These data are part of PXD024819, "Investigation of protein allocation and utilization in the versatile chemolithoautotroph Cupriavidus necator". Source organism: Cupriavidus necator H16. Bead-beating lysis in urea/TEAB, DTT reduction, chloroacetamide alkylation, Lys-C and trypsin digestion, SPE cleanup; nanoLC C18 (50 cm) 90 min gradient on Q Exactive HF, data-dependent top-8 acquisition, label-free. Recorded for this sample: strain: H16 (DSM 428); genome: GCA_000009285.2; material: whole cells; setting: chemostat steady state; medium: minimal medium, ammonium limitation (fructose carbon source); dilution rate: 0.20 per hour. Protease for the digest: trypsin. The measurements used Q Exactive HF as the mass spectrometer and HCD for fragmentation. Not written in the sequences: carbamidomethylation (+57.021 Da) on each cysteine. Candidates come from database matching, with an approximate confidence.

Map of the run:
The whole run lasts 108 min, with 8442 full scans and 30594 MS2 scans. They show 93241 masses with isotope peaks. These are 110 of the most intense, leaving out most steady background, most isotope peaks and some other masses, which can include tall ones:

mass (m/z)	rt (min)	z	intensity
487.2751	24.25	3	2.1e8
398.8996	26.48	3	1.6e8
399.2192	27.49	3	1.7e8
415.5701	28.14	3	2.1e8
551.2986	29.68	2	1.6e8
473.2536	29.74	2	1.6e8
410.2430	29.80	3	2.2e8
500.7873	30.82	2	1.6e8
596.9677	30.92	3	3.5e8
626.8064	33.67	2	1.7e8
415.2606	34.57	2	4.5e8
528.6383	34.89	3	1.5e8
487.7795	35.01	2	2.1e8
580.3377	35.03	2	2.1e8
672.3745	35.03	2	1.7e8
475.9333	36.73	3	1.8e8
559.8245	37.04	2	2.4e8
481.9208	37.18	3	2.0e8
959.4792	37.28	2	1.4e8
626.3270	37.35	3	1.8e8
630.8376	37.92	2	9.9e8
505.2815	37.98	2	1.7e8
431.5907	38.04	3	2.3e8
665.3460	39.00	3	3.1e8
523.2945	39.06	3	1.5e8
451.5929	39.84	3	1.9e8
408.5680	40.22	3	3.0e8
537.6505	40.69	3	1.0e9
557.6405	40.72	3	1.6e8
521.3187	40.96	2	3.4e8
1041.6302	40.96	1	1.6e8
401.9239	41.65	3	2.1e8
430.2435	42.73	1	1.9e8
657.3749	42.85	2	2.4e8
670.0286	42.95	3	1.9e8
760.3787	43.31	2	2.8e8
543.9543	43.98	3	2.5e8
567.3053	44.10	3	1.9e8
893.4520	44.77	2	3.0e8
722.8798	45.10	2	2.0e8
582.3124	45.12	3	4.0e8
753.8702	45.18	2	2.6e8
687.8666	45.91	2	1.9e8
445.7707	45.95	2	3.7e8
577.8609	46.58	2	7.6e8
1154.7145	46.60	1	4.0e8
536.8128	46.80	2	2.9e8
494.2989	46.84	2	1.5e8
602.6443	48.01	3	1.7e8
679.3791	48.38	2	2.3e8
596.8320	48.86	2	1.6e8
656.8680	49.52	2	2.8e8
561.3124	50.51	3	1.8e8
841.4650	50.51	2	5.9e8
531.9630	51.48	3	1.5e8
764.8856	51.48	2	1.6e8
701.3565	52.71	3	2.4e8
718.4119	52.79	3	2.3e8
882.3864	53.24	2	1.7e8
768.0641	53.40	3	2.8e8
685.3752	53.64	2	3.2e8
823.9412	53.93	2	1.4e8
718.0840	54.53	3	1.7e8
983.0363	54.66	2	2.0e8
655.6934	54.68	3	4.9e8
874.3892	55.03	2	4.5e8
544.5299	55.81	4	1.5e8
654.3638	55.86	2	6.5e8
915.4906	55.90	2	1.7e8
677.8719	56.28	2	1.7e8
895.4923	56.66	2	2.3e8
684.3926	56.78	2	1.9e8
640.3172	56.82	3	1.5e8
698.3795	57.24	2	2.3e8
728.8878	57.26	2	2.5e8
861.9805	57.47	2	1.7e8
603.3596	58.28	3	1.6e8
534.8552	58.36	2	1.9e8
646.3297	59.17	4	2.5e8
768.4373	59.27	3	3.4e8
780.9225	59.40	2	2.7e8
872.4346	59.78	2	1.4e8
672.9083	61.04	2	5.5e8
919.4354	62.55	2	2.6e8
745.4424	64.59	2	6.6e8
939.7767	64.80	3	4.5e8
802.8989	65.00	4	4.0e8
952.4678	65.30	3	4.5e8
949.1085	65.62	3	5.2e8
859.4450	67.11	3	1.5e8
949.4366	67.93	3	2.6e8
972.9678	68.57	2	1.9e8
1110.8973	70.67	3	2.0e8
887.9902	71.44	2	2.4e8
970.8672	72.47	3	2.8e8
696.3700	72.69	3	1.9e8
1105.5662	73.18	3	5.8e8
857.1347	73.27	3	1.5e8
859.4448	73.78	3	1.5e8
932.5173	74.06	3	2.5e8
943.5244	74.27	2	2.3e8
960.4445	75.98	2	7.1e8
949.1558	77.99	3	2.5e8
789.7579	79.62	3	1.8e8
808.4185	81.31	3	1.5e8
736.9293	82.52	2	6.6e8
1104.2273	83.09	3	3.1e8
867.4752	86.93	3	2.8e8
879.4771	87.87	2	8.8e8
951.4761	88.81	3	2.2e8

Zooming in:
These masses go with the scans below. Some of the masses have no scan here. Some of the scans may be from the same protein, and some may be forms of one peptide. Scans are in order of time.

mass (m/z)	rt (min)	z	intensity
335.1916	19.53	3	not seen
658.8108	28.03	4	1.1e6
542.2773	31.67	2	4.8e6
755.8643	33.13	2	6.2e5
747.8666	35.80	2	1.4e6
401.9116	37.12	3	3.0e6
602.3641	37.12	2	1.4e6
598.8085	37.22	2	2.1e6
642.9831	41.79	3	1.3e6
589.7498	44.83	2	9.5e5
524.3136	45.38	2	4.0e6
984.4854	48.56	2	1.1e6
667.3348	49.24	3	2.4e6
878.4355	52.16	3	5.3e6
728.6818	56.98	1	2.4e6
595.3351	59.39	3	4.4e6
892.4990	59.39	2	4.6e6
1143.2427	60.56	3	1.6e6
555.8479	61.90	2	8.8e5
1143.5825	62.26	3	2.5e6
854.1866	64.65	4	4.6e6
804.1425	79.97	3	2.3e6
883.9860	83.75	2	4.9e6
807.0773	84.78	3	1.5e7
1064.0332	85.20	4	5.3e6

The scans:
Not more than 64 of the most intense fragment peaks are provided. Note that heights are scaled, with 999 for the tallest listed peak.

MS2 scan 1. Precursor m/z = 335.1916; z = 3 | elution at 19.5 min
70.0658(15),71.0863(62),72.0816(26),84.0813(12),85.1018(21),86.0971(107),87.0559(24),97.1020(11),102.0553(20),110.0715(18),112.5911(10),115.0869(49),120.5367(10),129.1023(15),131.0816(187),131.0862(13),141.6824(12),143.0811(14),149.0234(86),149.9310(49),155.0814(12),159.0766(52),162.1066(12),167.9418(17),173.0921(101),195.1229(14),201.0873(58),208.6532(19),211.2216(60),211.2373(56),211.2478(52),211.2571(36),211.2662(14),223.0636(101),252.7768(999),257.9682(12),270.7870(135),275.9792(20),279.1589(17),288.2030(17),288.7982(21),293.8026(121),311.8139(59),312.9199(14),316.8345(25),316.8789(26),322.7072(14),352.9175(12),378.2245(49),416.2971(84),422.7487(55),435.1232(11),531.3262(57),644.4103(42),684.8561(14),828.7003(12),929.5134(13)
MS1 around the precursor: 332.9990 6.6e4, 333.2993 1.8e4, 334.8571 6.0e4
Proposed sequence: SAAEIDIRK at M+1 (confidence 40%); alternatively TAADIDIRK at M+1 (confidence 15%)
From: 3-hydroxyacyl-[acyl-carrier-protein] dehydratase FabZ (fabZ, Q0KA27), if the peptide is right
Explained peaks (best match):
y3 +IRK 416.30
y3^2 208.65
y4 +D 531.33
y5 +I 644.41
y5^2 322.71
y7^2 +AE 422.75
b2 +SA 159.08
y1-H2O 129.10
y6-H2O^2 378.22
a2 131.08
Imm-K-NH3 84.08
Imm-L/I 86.10
Imm-E 102.06

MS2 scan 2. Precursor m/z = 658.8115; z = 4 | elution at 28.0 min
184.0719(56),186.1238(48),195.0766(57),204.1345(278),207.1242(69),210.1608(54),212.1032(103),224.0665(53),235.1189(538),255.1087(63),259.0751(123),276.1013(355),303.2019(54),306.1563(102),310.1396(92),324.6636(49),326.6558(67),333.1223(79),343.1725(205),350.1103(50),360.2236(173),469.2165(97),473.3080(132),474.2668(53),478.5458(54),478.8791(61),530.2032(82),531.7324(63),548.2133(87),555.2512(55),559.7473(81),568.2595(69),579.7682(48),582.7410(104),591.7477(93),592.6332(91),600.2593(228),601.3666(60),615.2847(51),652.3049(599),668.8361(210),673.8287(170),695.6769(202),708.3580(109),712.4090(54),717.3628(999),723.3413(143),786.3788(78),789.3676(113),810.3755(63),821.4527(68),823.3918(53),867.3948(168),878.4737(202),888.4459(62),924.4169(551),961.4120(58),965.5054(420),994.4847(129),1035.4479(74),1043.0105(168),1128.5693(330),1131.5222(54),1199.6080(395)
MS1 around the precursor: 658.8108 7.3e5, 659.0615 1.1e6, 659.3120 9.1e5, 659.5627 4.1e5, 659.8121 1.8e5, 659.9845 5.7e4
Proposed sequence: M[Oxidation]QGGSAPPDARDPHAYSGGYQLGVGK (confidence 99%)
From: Copper resistance protein B, copper extruder (copB, Q0JZ58)
Explained peaks:
y2 +GK 204.13
y3 +V 303.20
y4 +G 360.22
y5 +L 473.31
y6 +Q 601.37
y8 +GY 821.45
y9 +G 878.47
y10 +S 965.51
y11 +Y 1128.57
y12 +A 1199.61
y13^2 +H 668.84
y14^2 +P 717.36
y17^2 +ARD 888.45
y17^3 592.63
y19^2 +PD 994.48
y20^2 +P 1043.01
y20^3 695.68
y24^3 786.38
b2 +M[Oxidation]Q 276.10
b3 +G 333.12
b6 +GSA 548.21
b12^2 600.26
b14^3 +PH 478.55
b24^3 810.38
y2-H2O 186.12
y14-H2O^2 708.36
b2-CH4SO 212.10
b2-NH3 259.08
b6-H2O 530.20
b12-NH3^2 591.75
internal-PH-CO 207.12
internal-PH 235.12
internal-PHA 306.16
internal-PPD 310.14
internal-DAR 343.17
internal-PHAY 469.22
internal-PDARD 555.25
internal-PPDARD 652.30
b14^3+i 478.88

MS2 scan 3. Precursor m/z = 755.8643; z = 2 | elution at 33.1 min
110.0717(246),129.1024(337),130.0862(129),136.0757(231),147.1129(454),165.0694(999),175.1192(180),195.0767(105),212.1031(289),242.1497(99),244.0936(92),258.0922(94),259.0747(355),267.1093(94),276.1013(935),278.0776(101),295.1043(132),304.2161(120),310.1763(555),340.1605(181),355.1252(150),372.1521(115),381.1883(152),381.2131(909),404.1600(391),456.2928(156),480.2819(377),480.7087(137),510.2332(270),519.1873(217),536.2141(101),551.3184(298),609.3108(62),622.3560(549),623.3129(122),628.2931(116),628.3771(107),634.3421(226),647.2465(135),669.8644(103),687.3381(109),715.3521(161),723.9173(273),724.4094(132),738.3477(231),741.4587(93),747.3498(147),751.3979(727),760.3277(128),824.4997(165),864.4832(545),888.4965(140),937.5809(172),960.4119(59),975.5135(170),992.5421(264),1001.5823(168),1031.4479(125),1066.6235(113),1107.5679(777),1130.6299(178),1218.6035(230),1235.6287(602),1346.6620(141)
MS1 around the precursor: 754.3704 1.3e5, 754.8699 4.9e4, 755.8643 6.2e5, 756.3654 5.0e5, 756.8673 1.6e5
Proposed sequence: M[Oxidation]QQDQLEAAVAYK (confidence 99%)
From: Rubredoxin (H16_B2070, Q0JZH2)
Explained peaks:
y1 +K 147.11
y2 +Y 310.18
y3 +A 381.21
y4 +V 480.28
y5 +A 551.32
y6 +A 622.36
y7 +E 751.40
y8 +L 864.48
y9 +Q 992.54
y10 +D 1107.57
y11 +Q 1235.63
b2 +M[Oxidation]Q 276.10
b3 +Q 404.16
b4 +D 519.19
b5 +Q 647.25
b6 +L 760.33
b8 +EA 960.41
b9 +A 1031.45
y1-H2O 129.10
y1-NH3 130.09
y9-NH3 975.51
y11-NH3 1218.60
y11-H2O^2 609.31
y12-NH3 1346.66
b2-CH4SO 212.10
b2-H2O 258.09
b2-NH3 259.07
b3-CH4SO 340.16
precursor-NH3^2 747.35
internal-QL 242.15
internal-QD 244.09
internal-QQD 372.15
Imm-Y 136.08

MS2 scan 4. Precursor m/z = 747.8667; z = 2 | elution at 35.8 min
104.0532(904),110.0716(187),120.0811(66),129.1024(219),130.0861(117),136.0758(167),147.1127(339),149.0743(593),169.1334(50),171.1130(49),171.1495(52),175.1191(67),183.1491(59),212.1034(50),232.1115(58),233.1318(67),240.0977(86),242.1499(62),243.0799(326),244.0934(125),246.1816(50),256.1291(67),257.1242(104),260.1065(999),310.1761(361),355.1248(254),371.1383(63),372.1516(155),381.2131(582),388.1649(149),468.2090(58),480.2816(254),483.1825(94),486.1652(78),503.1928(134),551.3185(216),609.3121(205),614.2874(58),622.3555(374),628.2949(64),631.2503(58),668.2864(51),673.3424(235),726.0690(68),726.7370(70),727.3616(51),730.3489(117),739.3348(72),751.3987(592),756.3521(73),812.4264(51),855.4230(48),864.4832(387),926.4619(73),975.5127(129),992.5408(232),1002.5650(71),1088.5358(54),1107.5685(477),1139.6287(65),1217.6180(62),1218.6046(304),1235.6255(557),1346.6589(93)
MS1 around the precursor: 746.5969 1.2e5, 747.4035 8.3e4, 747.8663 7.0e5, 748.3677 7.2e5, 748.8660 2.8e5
Against scan 3, this peptide measures about 16.00 Da lighter. Recurring here: scan 3's y4, y5, y6, y7, y8, y9, y10 and y11. Moved by the same mass: that scan's b2 to 260.11, b3 to 388.16, b4 to 503.19, b5 to 631.25.
Proposed sequence: MQQDQLEAAVAYK (confidence 99%)
From: Rubredoxin (H16_B2070, Q0JZH2)
Explained peaks:
y1 +K 147.11
y2 +Y 310.18
y3 +A 381.21
y4 +V 480.28
y5 +A 551.32
y6 +A 622.36
y7 +E 751.40
y8 +L 864.48
y9 +Q 992.54
y10 +D 1107.57
y11 +Q 1235.63
b2 +MQ 260.11
b3 +Q 388.16
b4 +D 503.19
b5 +Q 631.25
y1-H2O 129.10
y1-NH3 130.09
y9-NH3 975.51
y11-H2O 1217.62
y11-NH3 1218.60
y11-H2O^2 609.31
y12-NH3 1346.66
y12-H2O^2 673.34
b2-NH3 243.08
b3-NH3 371.14
b4-NH3 486.17
a2 232.11
internal-AV 171.11
internal-QL 242.15
internal-QD 244.09
internal-QQ 257.12
internal-QQD 372.15
Imm-M 104.05
Imm-Y 136.08

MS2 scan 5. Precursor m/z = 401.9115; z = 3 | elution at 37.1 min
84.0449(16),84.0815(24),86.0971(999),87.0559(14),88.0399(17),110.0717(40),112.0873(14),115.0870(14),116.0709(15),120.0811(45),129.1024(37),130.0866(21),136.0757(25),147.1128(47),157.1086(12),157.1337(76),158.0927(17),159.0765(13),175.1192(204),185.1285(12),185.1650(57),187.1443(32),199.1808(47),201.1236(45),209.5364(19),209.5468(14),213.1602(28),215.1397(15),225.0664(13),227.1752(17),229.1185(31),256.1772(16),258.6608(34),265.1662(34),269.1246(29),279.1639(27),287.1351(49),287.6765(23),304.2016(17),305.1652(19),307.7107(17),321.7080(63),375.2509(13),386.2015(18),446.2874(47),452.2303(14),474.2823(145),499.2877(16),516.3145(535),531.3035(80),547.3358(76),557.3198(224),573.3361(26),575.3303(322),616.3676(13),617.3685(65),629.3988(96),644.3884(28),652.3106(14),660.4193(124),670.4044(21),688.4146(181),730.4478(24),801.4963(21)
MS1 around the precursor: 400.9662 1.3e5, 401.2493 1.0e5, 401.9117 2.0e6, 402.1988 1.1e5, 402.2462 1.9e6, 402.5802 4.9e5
Proposed sequence: RVFATILVER (confidence 99%)
From: GTPase Era (era, Q0K8N4)
Explained peaks:
y1 +R 175.12
y4 +LVE 516.31
y4^2 258.66
y5 +I 629.40
y6 +T 730.45
b2 +RV 256.18
b4 +FA 474.28
b5 +T 575.33
b6 +I 688.41
b7 +L 801.50
y1-H2O 157.11
y1-NH3 158.09
y2-NH3 287.14
y3-NH3 386.20
y4-NH3 499.29
b2-NH3^2 120.08
b5-H2O 557.32
b5-H2O^2 279.16
b6-H2O 670.40
a3 375.25
a4 446.29
a5 547.34
a6 660.42
internal-LV-CO 185.17
internal-TI-CO 187.14
internal-IL-CO 199.18
internal-VE-CO 201.12
internal-LV 213.16
internal-TI 215.14
internal-IL 227.18
internal-VE 229.12
Imm-E-H2O 84.04
Imm-L/I 86.10
Imm-R-NH3 112.09

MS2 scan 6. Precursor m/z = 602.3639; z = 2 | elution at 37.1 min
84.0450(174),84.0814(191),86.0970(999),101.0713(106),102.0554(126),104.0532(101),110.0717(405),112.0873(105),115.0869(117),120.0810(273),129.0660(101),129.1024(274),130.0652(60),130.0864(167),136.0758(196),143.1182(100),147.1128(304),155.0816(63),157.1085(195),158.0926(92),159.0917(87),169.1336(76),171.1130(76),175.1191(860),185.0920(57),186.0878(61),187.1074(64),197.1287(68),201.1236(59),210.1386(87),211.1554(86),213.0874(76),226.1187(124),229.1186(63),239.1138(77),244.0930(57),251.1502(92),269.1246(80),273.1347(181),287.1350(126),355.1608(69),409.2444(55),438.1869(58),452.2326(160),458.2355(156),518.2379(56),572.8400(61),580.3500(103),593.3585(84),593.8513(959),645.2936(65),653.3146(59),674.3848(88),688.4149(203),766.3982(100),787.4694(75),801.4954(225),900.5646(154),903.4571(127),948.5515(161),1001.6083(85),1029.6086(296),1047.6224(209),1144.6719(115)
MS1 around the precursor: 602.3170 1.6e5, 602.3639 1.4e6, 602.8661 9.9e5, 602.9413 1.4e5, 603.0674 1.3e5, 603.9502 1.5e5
Same neutral mass as scan 5, at another charge and at about the same time. The peaks in common include scan 5's b6, b7 and y1.
Proposed sequence: RVFATILVER (confidence 99%)
From: GTPase Era (era, Q0K8N4)
Explained peaks:
y1 +R 175.12
y8 948.55
y9 +V 1047.62
b6 688.41
b7 +L 801.50
b8 +V 900.56
b9 +E 1029.61
y1-H2O 157.11
y1-NH3 158.09
y2-NH3 287.14
a9 1001.61
precursor-H2O^2 593.36
precursor-NH3^2 593.85
internal-VE-CO 201.12
internal-VE 229.12
Imm-E-H2O 84.05
Imm-L/I 86.10
Imm-E 102.06
Imm-R-NH3 112.09
Imm-F 120.08

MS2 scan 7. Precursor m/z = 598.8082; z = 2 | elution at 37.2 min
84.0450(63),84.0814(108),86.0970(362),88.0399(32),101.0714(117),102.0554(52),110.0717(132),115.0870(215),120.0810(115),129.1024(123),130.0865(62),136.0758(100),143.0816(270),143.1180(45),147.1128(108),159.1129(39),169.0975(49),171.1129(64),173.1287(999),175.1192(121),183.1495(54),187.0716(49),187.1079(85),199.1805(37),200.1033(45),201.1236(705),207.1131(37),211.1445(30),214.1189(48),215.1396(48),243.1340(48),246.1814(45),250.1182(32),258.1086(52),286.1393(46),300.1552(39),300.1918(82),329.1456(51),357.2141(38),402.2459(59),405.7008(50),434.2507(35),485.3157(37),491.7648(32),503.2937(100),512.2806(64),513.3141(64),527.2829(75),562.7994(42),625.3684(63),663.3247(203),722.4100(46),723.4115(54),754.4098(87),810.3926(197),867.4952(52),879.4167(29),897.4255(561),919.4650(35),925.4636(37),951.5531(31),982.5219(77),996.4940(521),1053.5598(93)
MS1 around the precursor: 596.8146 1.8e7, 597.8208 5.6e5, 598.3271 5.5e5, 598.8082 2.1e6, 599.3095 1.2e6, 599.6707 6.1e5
Proposed sequence: TVVSFCTGGIR (confidence 99%)
From: tRNA uridine(34) hydroxylase (trhO, Q0KD76)
Explained peaks:
y1 +R 175.12
y4 +GGI 402.25
y5 +T 503.29
y6 +C 663.32
y7 +F 810.39
y7^2 405.70
y8 +S 897.43
y9 +V 996.49
b2 +TV 201.12
b3 +V 300.19
y8-H2O 879.42
a2 173.13
internal-GI-CO 143.12
internal-VS-CO 159.11
internal-VS-H2O 169.10
internal-GI 171.11
internal-VS 187.11
Imm-L/I 86.10
Imm-F 120.08

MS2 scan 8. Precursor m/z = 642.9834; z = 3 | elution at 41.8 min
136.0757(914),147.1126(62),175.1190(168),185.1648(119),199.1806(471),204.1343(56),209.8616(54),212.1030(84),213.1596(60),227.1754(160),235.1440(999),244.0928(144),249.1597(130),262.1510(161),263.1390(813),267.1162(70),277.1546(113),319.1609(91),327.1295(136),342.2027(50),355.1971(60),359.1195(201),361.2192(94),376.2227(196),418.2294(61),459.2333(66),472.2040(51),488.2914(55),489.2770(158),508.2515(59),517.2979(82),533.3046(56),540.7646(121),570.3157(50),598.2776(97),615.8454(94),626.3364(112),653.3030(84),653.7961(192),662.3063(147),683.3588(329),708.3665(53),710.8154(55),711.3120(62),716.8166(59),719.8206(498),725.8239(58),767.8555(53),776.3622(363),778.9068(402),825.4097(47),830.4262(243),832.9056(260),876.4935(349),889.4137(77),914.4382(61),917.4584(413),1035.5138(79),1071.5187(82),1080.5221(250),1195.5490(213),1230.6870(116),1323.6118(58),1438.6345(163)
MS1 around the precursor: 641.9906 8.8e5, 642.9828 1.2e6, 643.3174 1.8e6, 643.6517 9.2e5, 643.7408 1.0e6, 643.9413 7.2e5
Proposed sequence: VYLIDQDYSFGHQVSR (confidence 99%)
From: ABC-type transporter, periplasmic component: HAAT family (H16_A1043, Q0KCT6)
Explained peaks:
y1 +R 175.12
y2 +S 262.15
y3 +V 361.22
y4 +Q 489.28
y5 +H 626.34
y6 +G 683.36
y7 +F 830.43
y8 +S 917.46
y8^2 459.23
y9 +Y 1080.52
y9^2 540.76
y10 +D 1195.55
y10^2 598.28
y11 +Q 1323.61
y11^2 662.31
y12 +D 1438.63
y12^2 719.82
y13^2 +I 776.36
y14^2 +L 832.91
y15^2 +Y 914.44
b2 +VY 263.14
b3 +L 376.22
y11-H2O^2 653.30
y11-NH3^2 653.80
y12-H2O^2 710.82
y13-NH3^2 767.86
a2 235.14
internal-LI-CO 199.18
internal-LI 227.18
internal-DQ 244.09
internal-YL-CO 249.16
internal-YL 277.15
internal-LID 342.20
internal-DQD 359.12
internal-IDQD 472.20
Imm-Y 136.08
y12-H2O^2+i 711.31

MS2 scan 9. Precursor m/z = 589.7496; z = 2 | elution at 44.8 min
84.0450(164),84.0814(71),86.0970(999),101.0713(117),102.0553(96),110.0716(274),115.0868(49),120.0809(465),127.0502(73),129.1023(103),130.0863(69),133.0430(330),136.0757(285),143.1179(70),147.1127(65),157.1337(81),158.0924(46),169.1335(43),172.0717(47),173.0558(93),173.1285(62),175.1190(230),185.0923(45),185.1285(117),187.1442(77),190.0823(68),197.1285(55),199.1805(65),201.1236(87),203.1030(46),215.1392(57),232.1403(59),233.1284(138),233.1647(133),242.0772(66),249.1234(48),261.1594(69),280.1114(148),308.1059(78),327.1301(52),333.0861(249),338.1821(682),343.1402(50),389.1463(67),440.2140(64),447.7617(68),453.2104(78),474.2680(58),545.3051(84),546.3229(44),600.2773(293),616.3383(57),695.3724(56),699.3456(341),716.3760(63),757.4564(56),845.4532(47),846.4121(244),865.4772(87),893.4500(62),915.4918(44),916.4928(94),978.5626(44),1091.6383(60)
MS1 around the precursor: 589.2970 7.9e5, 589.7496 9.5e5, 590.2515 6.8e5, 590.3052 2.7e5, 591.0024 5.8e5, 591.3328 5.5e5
Proposed sequence: GDCFVFDYR (confidence 99%)
From: tRNA uridine(34) hydroxylase (trhO, Q0KD76)
Explained peaks:
y1 +R 175.12
y2 +Y 338.18
y3 +D 453.21
y4 +F 600.28
y5 +V 699.35
y6 +F 846.41
b2 +GD 173.06
b3 +C 333.09
y1-NH3 158.09
Imm-F 120.08
Imm-C(cam) 133.04
Imm-Y 136.08

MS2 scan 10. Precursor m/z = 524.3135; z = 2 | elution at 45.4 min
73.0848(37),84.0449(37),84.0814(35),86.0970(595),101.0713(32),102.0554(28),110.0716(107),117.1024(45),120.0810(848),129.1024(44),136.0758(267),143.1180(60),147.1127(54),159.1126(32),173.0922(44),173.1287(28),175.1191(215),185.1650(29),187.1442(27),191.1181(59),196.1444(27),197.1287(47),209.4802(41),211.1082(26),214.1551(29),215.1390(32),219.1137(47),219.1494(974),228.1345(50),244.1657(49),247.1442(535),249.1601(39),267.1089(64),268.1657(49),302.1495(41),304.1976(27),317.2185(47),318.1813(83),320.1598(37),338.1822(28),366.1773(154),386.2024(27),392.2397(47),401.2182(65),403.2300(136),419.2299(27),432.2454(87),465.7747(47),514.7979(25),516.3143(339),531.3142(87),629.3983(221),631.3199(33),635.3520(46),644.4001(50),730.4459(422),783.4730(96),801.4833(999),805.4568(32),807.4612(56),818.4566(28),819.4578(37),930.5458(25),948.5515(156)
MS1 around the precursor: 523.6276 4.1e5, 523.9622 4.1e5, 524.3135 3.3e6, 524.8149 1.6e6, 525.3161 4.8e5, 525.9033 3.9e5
Relative to scan 5, this peptide measures about 156.10 Da lighter. Shared peaks include that scan's y1, y4, y5 and y6. Shifted by that mass: scan 5's b4 to 318.18 (b3 here), b5 to 419.23 (b4 here).
Proposed sequence: VFATILVER (confidence 99%)
From: GTPase Era (era, Q0K8N4)
Explained peaks:
y1 +R 175.12
y3 +VE 403.23
y4 +L 516.31
y5 +I 629.40
y6 +T 730.45
y7 +A 801.48
y8 +F 948.55
b2 +VF 247.14
b3 +A 318.18
b4 +T 419.23
y3-NH3 386.20
y7-H2O 783.47
y7-H2O^2 392.24
y8-H2O 930.55
y8-H2O^2 465.77
b4-H2O 401.22
a2 219.15
internal-AT 173.09
internal-TI-CO 187.14
internal-FA-CO 191.12
internal-TI-H2O 197.13
internal-TI 215.14
internal-FA 219.11
internal-FAT-H2O 302.15
internal-FAT 320.16
Imm-E-H2O 84.04
Imm-L/I 86.10
Imm-E 102.06
Imm-F 120.08

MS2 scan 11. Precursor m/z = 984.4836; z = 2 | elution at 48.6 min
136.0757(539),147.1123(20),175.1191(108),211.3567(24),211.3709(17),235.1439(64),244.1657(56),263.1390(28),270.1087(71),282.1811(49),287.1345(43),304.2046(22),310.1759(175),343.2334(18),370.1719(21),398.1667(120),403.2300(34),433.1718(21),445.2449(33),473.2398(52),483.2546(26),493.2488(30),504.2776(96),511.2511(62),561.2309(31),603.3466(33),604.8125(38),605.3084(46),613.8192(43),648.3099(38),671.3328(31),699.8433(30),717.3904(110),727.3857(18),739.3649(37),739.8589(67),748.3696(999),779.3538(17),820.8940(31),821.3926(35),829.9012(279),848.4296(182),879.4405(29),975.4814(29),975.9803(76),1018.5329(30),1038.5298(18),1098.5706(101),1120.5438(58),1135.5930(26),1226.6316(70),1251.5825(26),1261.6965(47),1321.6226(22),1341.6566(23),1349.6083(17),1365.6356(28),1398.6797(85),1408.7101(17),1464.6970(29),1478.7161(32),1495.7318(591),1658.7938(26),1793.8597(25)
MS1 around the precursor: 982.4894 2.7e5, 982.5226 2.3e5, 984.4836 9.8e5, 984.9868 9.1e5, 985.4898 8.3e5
Proposed sequence: [Gln->pyro-Glu]-QVVYPGDQLHMNVTVER (confidence 99%)
From: 3-hydroxyacyl-[acyl-carrier-protein] dehydratase FabZ (fabZ, Q0KA27)
Explained peaks:
y1 +R 175.12
y3 +VE 403.23
y4 +T 504.28
y5 +V 603.35
y6 +N 717.39
y7 +M 848.43
y8^2 +H 493.25
y9 +L 1098.57
y10 +Q 1226.63
y10^2 613.82
y11 +D 1341.66
y11^2 671.33
y12 +G 1398.68
y12^2 699.84
y13 +P 1495.73
y13^2 748.37
y14 +Y 1658.79
y14^2 829.90
y15^2 +V 879.44
b3 +[Gln->pyro-Glu]-QVV 310.18
b4 +Y 473.24
b10 1120.54
b11 +M 1251.58
b12 +N 1365.64
b13 +V 1464.70
b16 +TVE 1793.86
y2-NH3 287.13
y10-H2O^2 604.81
y10-NH3^2 605.31
y13-NH3 1478.72
y13-H2O^2 739.36
y13-NH3^2 739.86
y14-H2O^2 820.89
y14-NH3^2 821.39
a3 282.18
a4 445.24
precursor-H2O^2 975.48
precursor-NH3^2 975.98
internal-VY-CO 235.14
internal-VY 263.14
internal-PGD 270.11
internal-PGDQ 398.17
internal-YPGD 433.17
internal-PGDQL 511.25
internal-PGDQLH 648.31
Imm-Y 136.08

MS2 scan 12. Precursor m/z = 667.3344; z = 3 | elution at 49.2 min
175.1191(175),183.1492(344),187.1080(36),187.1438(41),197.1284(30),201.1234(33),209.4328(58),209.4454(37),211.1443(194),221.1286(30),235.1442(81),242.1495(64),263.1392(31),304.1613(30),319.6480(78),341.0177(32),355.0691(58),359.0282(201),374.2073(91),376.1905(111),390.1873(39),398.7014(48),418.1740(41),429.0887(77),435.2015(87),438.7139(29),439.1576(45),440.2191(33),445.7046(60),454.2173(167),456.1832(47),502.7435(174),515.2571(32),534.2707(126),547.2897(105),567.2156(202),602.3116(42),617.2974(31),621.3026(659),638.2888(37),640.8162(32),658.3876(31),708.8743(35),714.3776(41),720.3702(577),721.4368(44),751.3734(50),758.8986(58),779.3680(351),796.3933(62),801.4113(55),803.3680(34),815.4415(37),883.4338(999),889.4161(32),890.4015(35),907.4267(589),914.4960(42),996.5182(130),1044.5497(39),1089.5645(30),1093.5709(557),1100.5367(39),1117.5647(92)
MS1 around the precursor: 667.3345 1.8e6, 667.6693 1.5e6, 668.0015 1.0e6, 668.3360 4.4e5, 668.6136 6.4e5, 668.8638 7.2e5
Proposed sequence: ADDHQVLQPLYVSVMER (confidence 99%)
From: ABC-type transporter, periplasmic component: HAAT family (H16_A1043, Q0KCT6)
Explained peaks:
y1 +R 175.12
y2 +E 304.16
y3 +M 435.20
y4 +V 534.27
y5 +S 621.30
y6 +V 720.37
y7 +Y 883.43
y8 +L 996.52
y9 +P 1093.57
y9^2 547.29
b4 439.16
b5 +Q 567.22
b7 +VL 779.37
b7^2 390.19
b8 +Q 907.43
b8^2 454.22
b9^2 +P 502.74
b10 +L 1117.56
b11^2 +Y 640.82
y3-NH3 418.17
y10-H2O^2 602.31
y12-NH3^2 708.87
b8-H2O 889.42
b8-NH3 890.40
b8-NH3^2 445.70
b10-NH3 1100.54
a7 751.37
a10 1089.56
internal-PL-CO 183.15
internal-VS 187.11
internal-PL 211.14
internal-YV-CO 235.14
internal-LQ 242.15
internal-YV 263.14
internal-PLY 374.21

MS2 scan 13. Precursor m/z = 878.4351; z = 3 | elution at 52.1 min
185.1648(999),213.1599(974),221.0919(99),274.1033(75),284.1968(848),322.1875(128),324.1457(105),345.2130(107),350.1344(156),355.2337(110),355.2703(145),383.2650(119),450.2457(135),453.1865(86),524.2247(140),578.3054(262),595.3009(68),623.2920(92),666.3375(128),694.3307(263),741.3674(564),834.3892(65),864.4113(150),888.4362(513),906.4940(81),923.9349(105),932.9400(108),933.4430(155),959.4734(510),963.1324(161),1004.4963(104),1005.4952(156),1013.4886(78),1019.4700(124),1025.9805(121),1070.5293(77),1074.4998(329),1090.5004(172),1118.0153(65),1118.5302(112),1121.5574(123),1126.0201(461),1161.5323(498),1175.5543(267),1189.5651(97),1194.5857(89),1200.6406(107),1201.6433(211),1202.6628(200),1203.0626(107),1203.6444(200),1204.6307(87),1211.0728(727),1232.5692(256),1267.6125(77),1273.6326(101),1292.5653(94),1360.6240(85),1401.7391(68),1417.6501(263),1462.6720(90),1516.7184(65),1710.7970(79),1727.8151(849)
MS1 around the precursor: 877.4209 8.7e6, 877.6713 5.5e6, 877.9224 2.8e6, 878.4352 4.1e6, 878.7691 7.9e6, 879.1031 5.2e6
Proposed sequence: VLAVAEWHPNVGGAASDAFYQQFR (confidence 99%)
From: ABC-type transporter, periplasmic component: HAAT family (H16_A1043, Q0KCT6)
Explained peaks:
y2 +FR 322.19
y3 +Q 450.25
y4 +Q 578.31
y5 +Y 741.37
y6 +F 888.44
y7 +A 959.47
y8 +D 1074.50
y9 +S 1161.53
y10 +A 1232.57
y12 +GA 1360.62
y13 +G 1417.65
y14 +V 1516.72
y16 +PN 1727.82
y16^2 864.41
y17^2 +H 932.94
y18^2 +W 1025.98
y19^2 +E 1090.50
y20^2 +A 1126.02
y21^2 +V 1175.55
y22^2 +A 1211.07
y23^2 +L 1267.61
b2 +VL 213.16
b3 +A 284.20
b4 +V 383.27
b14 1401.74
y16-NH3 1710.80
y17-H2O^2 923.93
a2 185.16
a4 355.27
internal-ASD 274.10
internal-WH 324.15
internal-LAVA 355.23
internal-EWH 453.19
internal-AEWH 524.22
y17^2+i 933.44

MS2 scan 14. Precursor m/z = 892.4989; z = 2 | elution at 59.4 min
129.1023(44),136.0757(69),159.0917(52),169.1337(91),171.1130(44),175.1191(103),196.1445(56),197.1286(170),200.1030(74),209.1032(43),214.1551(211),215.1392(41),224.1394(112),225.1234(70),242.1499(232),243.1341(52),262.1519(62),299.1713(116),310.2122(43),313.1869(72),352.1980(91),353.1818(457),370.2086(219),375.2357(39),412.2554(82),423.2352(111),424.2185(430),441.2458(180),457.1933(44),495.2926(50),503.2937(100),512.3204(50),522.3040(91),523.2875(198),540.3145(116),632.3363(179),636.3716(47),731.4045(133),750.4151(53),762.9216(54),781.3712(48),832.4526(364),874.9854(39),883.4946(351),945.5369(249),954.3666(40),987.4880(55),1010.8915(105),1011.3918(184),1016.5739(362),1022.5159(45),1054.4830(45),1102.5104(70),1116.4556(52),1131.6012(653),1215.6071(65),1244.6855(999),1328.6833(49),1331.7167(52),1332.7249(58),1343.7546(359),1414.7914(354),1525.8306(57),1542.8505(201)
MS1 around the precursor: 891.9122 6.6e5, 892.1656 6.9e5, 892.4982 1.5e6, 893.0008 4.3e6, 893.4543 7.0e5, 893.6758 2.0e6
Proposed sequence: QLQAVLDALTVEQLSR (confidence 99%)
From: Triosephosphate isomerase (tpiA, Q0KCT2)
Explained peaks:
y1 +R 175.12
y2 +S 262.15
y3 +L 375.24
y4 +Q 503.29
y5 +E 632.34
y6 +V 731.40
y7 +T 832.45
y8 +L 945.54
y9 +A 1016.57
y10 +D 1131.60
y11 +L 1244.69
y12 +V 1343.75
y13 +A 1414.79
y14 +Q 1542.85
b2 +QL 242.15
b3 +Q 370.21
b4 +A 441.25
b5 +V 540.31
y14-NH3 1525.83
y14-H2O^2 762.92
b2-H2O 224.14
b2-NH3 225.12
b3-H2O 352.20
b3-NH3 353.18
b4-H2O 423.24
b4-NH3 424.22
b5-H2O 522.30
b5-NH3 523.29
b6-NH3 636.37
b7-H2O 750.42
a2 214.16
a5 512.32
precursor-H2O^2 883.49
internal-AV 171.11
internal-LT-H2O 197.13
internal-QA 200.10
internal-LT 215.14
internal-QAV 299.17
internal-LQA 313.19
internal-LQAV 412.26

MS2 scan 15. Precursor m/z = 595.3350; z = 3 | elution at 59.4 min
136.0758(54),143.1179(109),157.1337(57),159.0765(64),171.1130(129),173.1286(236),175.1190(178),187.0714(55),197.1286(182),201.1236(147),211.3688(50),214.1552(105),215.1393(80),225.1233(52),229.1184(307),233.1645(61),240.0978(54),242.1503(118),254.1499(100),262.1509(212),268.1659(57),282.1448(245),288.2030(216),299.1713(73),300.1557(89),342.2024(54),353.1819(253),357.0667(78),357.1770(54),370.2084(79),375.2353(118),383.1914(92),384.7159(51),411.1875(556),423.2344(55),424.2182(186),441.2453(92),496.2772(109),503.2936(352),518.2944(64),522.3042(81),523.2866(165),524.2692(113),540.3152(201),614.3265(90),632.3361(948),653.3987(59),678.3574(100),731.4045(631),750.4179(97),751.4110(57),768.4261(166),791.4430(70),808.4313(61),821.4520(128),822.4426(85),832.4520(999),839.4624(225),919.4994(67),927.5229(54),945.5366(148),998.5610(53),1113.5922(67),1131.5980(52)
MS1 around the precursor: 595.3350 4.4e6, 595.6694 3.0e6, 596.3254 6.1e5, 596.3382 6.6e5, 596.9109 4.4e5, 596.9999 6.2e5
Same neutral mass as scan 14, in a different charge state and at about the same time. Recurring here: scan 14's y2, y3, y4, y5, y6, y7, y8 and y10.
Proposed sequence: QLQAVLDALTVEQLSR (confidence 99%)
From: Triosephosphate isomerase (tpiA, Q0KCT2)
Explained peaks:
y1 +R 175.12
y2 +S 262.15
y3 +L 375.24
y4 +Q 503.29
y5 +E 632.34
y6 +V 731.40
y7 +T 832.45
y8 +L 945.54
y10 +DA 1131.60
b2 +QL 242.15
b3 +Q 370.21
b4 +A 441.25
b5 +V 540.32
b6 +L 653.40
b7 +D 768.43
b8 +A 839.46
y5-H2O 614.33
y8-H2O 927.52
y9-H2O 998.56
y10-H2O 1113.59
b2-NH3 225.12
b3-NH3 353.18
b4-H2O 423.23
b4-NH3 424.22
b5-H2O 522.30
b5-NH3 523.29
b7-H2O 750.42
b8-H2O 821.45
b8-NH3 822.44
a2 214.16
internal-AV-CO 143.12
internal-DA-CO 159.08
internal-AV 171.11
internal-TV-CO 173.13
internal-DA 187.07
internal-LT-H2O 197.13
internal-TV 201.12
internal-LT 215.14
internal-LD 229.12
internal-QAV 299.17
internal-LDA 300.16
internal-VEQ 357.18

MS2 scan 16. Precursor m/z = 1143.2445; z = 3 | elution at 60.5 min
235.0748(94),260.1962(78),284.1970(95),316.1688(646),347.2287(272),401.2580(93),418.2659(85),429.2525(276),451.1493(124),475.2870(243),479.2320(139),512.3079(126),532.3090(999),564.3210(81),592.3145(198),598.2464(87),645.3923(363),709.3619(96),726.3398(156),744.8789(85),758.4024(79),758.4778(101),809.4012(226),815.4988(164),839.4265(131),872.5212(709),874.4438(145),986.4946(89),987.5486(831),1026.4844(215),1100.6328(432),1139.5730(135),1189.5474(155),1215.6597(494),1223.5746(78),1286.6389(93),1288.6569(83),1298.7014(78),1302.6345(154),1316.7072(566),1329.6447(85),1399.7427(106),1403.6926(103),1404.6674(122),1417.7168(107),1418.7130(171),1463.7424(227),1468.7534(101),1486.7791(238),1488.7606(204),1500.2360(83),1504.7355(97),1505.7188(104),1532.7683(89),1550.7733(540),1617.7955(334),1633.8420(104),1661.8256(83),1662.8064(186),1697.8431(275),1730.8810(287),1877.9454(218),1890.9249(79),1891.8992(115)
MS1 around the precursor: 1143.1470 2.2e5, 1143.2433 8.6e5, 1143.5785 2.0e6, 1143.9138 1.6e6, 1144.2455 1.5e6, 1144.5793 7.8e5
Proposed sequence: MAILYGGSVKPDNAAELFSM[Oxidation]TDIDGGLIGGASLK (confidence 99%)
From: Triosephosphate isomerase (tpiA, Q0KCT2)
Explained peaks:
y2 +LK 260.20
y3 +S 347.23
y4 +A 418.27
y5 +G 475.29
y6 +G 532.31
y7 +I 645.39
y8 +L 758.48
y9 +G 815.50
y10 +G 872.52
y11 +D 987.55
y12 +I 1100.63
y13 +D 1215.66
y14 +T 1316.71
y15 +M[Oxidation] 1463.74
y16 +S 1550.77
y17 +F 1697.84
y29^2 1418.71
y30^2 +Y 1500.24
b3 +MAI 316.17
b4 +L 429.25
b5 +Y 592.31
b14 1417.72
b14^2 709.36
b15 +A 1488.76
b15^2 744.88
b16 +E 1617.80
b16^2 809.40
b17 +L 1730.88
b18 +F 1877.95
b30^2 1505.72
y14-H2O 1298.70
y15-CH4SO 1399.74
y16-CH4SO 1486.78
y16-H2O 1532.77
y17-CH4SO 1633.84
b9-H2O 874.44
b13-NH3 1329.64
a4 401.26
a5 564.32
internal-SM[Oxidation] 235.07
internal-GLI 284.20
internal-SM[Oxidation]TD 451.15
internal-PDNAAE 598.25

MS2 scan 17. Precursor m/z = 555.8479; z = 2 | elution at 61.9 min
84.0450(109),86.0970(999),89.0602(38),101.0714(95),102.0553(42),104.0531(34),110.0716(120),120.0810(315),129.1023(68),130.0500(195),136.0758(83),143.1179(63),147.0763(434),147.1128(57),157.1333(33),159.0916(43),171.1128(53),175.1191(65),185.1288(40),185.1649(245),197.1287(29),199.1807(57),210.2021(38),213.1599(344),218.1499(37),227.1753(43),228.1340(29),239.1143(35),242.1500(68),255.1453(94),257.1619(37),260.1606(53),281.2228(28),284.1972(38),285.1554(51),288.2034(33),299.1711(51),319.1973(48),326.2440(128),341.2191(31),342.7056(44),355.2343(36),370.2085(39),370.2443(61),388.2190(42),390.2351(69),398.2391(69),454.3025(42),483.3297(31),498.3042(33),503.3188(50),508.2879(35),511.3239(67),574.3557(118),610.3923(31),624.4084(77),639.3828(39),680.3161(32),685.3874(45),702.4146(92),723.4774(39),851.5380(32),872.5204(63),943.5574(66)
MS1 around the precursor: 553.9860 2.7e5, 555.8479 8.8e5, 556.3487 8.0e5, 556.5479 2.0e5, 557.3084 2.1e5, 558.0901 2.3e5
Proposed sequence: LLGANLITPAK (confidence 50%)
From: Recombinase (H16_A1156, Q0KCH4), if the peptide is right
Explained peaks:
y1 +K 147.11
y2 +A 218.15
b2 +LL 227.18
b3 +G 284.20
b4 +A 355.23
y1-H2O 129.10
y4-H2O 398.24
y5-H2O 511.32
y6-H2O 624.41
a2 199.18
internal-LGA 242.15
internal-ANL 299.17
internal-NLI 341.22
Imm-L/I 86.10

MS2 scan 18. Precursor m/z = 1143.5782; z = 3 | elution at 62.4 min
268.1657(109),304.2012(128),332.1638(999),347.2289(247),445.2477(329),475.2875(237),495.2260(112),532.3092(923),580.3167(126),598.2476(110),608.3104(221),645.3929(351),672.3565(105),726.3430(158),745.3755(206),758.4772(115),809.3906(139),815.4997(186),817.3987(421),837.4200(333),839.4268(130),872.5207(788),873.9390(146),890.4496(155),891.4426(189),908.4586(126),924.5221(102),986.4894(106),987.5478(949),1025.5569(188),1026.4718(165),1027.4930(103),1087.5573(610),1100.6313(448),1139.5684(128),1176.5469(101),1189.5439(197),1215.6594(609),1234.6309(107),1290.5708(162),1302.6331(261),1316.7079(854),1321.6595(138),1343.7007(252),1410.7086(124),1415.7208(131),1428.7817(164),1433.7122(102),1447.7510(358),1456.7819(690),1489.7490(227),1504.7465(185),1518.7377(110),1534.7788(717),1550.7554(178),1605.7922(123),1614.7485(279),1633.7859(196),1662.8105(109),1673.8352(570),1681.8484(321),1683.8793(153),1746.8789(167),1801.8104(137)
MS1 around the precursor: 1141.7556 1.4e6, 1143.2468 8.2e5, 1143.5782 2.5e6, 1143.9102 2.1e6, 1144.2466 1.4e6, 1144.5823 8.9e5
Proposed sequence: M[Oxidation]AILYGGSVKPDNAAELFSMTDIDGGLIGGASLK at M+1 (confidence 99%)
From: Triosephosphate isomerase (tpiA, Q0KCT2)
Explained peaks:
y3 +SLK 347.23
y5 +GA 475.29
y6 +G 532.31
y7 +I 645.39
y8 +L 758.48
y9 +G 815.50
y10 +G 872.52
y11 +D 987.55
y12 +I 1100.63
y13 +D 1215.66
y14 +T 1316.71
y15 +M 1447.75
y16 +S 1534.78
y17 +F 1681.85
y29^2 1410.71
b3 +M[Oxidation]AI 332.16
b4 +L 445.25
b5 +Y 608.31
b8 +GGS 809.39
b9 +V 908.46
b14 1433.71
b15 +A 1504.75
b16 +E 1633.79
b16^2 817.40
b17 +L 1746.88
b17^2 873.94
b3-CH4SO 268.17
b9-H2O 890.45
a5 580.32
a16 1605.79
internal-PDNAAE 598.25

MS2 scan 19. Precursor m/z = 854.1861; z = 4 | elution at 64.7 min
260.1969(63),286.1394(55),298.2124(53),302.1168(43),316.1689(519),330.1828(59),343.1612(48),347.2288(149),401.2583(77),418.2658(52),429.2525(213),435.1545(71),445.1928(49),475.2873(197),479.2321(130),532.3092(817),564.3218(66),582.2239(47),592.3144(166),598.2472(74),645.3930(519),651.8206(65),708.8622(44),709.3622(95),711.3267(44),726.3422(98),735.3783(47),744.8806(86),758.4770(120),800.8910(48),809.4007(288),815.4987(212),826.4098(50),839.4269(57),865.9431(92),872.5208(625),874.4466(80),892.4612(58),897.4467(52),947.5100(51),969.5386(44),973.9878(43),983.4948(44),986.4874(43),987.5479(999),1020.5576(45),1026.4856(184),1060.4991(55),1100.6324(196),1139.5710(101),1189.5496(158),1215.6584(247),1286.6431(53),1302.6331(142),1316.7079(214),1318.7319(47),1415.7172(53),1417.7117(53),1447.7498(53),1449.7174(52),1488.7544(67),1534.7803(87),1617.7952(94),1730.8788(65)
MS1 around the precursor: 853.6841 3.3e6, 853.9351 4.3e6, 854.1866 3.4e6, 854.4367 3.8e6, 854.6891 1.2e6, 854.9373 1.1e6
Proposed sequence: MAILYGGSVKPDNAAELFSMTDIDGGLIGGASLK at M+2 (confidence 99%)
From: Triosephosphate isomerase (tpiA, Q0KCT2)
Explained peaks:
y2 +LK 260.20
y3 +S 347.23
y4 +A 418.27
y5 +G 475.29
y6 +G 532.31
y7 +I 645.39
y8 +L 758.48
y9 +G 815.50
y10 +G 872.52
y11 +D 987.55
y12 +I 1100.63
y13 +D 1215.66
y14 +T 1316.71
y15 +M 1447.75
y16 +S 1534.78
b3 +MAI 316.17
b4 +L 429.25
b5 +Y 592.31
b9 892.46
b10 +K 1020.56
b14 1417.71
b14^2 709.36
b15 +A 1488.75
b15^2 744.88
b16 +E 1617.80
b16^2 809.40
b17 +L 1730.88
b17^2 865.94
y11-H2O 969.54
b9-H2O 874.45
b16-NH3^2 800.89
b19-H2O^2 973.99
a4 401.26
a5 564.32
internal-IDG 286.14
internal-AIL 298.21
internal-IDGG 343.16
internal-SMTD 435.15
internal-TDID 445.19
internal-LFSM 479.23
internal-PDNAAE 598.25

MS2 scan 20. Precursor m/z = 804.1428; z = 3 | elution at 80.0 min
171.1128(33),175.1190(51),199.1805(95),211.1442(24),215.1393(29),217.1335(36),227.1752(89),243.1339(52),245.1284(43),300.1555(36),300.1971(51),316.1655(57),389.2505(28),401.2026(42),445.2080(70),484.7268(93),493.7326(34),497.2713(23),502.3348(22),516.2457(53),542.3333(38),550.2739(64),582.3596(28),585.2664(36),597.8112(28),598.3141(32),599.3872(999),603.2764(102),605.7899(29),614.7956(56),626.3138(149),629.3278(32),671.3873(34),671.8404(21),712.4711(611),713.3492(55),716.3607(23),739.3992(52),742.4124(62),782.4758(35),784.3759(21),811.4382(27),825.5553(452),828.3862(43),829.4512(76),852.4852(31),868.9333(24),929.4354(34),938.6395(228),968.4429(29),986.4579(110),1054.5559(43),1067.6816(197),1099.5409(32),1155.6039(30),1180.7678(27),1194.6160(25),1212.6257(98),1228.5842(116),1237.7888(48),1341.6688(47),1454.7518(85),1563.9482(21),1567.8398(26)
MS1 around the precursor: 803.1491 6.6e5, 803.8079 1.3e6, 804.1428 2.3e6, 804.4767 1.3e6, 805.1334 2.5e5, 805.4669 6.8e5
Proposed sequence: unassigned

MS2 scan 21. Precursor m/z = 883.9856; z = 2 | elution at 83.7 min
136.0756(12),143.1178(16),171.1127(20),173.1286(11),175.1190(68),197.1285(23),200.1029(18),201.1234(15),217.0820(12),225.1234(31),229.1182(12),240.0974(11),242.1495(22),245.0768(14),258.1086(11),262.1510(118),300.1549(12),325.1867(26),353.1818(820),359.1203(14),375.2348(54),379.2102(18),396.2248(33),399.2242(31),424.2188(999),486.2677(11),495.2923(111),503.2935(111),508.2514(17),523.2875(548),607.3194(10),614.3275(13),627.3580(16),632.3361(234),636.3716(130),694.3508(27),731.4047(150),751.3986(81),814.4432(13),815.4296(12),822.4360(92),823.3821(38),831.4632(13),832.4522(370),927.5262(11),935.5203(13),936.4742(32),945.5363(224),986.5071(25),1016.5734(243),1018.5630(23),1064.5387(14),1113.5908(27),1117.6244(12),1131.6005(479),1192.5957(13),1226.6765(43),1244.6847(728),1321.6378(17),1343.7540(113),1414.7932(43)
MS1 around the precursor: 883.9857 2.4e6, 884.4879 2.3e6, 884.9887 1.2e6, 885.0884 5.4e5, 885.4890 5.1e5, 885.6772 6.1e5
Against scan 15, this peptide measures about 17.03 Da lighter. Shared peaks include that scan's y2, y3, y4, y5, y6, y7, y8 and y10. Shifted by that mass: scan 15's b2 to 225.12, b3 to 353.18, b4 to 424.22, b5 to 523.29, b6 to 636.37.
Proposed sequence: [Gln->pyro-Glu]-QLQAVLDALTVEQLSR (confidence 99%)
From: Triosephosphate isomerase (tpiA, Q0KCT2)
Explained peaks:
y1 +R 175.12
y2 +S 262.15
y3 +L 375.23
y4 +Q 503.29
y5 +E 632.34
y6 +V 731.40
y7 +T 832.45
y8 +L 945.54
y9 +A 1016.57
y10 +D 1131.60
y11 +L 1244.68
y12 +V 1343.75
y13 +A 1414.79
b2 +[Gln->pyro-Glu]-QL 225.12
b3 +Q 353.18
b4 +A 424.22
b5 +V 523.29
b6 +L 636.37
b7 +D 751.40
b8 +A 822.44
b9 +L 935.52
y4-NH3 486.27
y5-H2O 614.33
y7-H2O 814.44
y7-NH3 815.43
y8-H2O 927.53
y10-H2O 1113.59
y11-H2O 1226.68
b10-H2O 1018.56
b11-H2O 1117.62
a2 197.13
a3 325.19
a4 396.22
a5 495.29
internal-AV-CO 143.12
internal-AV 171.11
internal-TV-CO 173.13
internal-QA 200.10
internal-TV 201.12
internal-LD 229.12
internal-EQ-H2O 240.10
internal-LQ 242.15
internal-EQ 258.11
internal-LDA 300.15
internal-AVLD 399.22
Apparently also in the isolation window: DENPSIELGDFIEQQIESVEFGR/3 at m/z 884.42, with b2 245.08, b3 359.12, y3 379.21, y4 508.25, y5 607.32, y6 694.35, y8 936.47, y9 1064.54, y10 1192.60, y11 1321.64

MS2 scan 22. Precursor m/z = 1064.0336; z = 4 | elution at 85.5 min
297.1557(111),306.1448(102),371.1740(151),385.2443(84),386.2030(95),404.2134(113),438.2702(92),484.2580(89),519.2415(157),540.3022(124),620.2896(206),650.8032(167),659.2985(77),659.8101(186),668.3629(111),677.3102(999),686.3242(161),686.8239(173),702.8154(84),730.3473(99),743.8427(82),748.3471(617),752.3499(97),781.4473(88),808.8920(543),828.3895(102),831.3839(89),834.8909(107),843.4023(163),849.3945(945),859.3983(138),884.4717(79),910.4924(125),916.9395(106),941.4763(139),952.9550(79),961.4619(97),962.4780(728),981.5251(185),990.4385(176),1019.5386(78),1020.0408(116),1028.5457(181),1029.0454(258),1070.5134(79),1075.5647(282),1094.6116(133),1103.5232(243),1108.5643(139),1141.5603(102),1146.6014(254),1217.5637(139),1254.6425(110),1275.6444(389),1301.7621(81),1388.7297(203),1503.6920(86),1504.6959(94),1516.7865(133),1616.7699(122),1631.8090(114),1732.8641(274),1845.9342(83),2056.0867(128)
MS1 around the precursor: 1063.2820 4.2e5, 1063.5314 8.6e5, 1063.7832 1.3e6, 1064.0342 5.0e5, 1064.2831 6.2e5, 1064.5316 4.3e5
Proposed sequence: none found

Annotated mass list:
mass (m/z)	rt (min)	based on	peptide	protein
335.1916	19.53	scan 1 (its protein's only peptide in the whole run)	SAAEIDIRK at M+1 (only a guess)	fabZ, if the peptide is right (rests on one peptide)
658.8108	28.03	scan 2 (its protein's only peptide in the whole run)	M[Oxidation]QGGSAPPDARDPHAYSGGYQLGVGK	copB (rests on one peptide)
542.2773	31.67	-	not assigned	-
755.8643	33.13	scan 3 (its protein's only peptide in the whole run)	M[Oxidation]QQDQLEAAVAYK	Rubredoxin (Q0JZH2) (rests on one peptide)
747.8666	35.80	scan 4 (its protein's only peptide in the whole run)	MQQDQLEAAVAYK	Rubredoxin (Q0JZH2) (rests on one peptide)
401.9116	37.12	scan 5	RVFATILVER	era
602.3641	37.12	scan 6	RVFATILVER	era
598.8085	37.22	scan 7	TVVSFCTGGIR	trhO
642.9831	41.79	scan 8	VYLIDQDYSFGHQVSR	ABC-type transporter, periplasmic component: HAAT family (Q0KCT6)
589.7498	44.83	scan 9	GDCFVFDYR	trhO
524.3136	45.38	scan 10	VFATILVER	era
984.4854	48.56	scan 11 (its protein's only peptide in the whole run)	[Gln->pyro-Glu]-QVVYPGDQLHMNVTVER	fabZ (rests on one peptide)
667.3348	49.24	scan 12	ADDHQVLQPLYVSVMER	ABC-type transporter, periplasmic component: HAAT family (Q0KCT6)
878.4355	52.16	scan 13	VLAVAEWHPNVGGAASDAFYQQFR	ABC-type transporter, periplasmic component: HAAT family (Q0KCT6)
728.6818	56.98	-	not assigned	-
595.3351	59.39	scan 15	QLQAVLDALTVEQLSR	tpiA
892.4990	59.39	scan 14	QLQAVLDALTVEQLSR	tpiA
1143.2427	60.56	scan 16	MAILYGGSVKPDNAAELFSM[Oxidation]TDIDGGLIGGASLK	tpiA
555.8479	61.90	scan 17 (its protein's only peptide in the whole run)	LLGANLITPAK (only a guess)	Recombinase (Q0KCH4), if the peptide is right (rests on one peptide)
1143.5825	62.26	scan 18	M[Oxidation]AILYGGSVKPDNAAELFSMTDIDGGLIGGASLK at M+1	tpiA
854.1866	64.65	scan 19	MAILYGGSVKPDNAAELFSMTDIDGGLIGGASLK at M+2	tpiA
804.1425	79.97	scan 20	not assigned	-
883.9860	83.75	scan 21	[Gln->pyro-Glu]-QLQAVLDALTVEQLSR	tpiA
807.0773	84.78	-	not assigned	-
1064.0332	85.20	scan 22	not assigned	-

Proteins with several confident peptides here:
- Scans 5, 6 and 10: 2 peptides of GTPase Era (era, Q0K8N4). These scans cover residues 244-253 of its 312 residues.
- Scans 7 and 9: 2 peptides of tRNA uridine(34) hydroxylase (trhO, Q0KD76). These scans cover residues 177-187 and 224-232 of its 282 residues.
- Scans 8, 12 and 13: 3 peptides of ABC-type transporter, periplasmic component: HAAT family (H16_A1043, Q0KCT6). These scans cover residues 178-193, 284-307 and 364-380 of its 418 residues.
- Scans 14, 15, 16, 18, 19 and 21: 2 peptides of Triosephosphate isomerase (tpiA, Q0KCT2). These scans cover residues 143-158 and 202-235 of its 245 residues.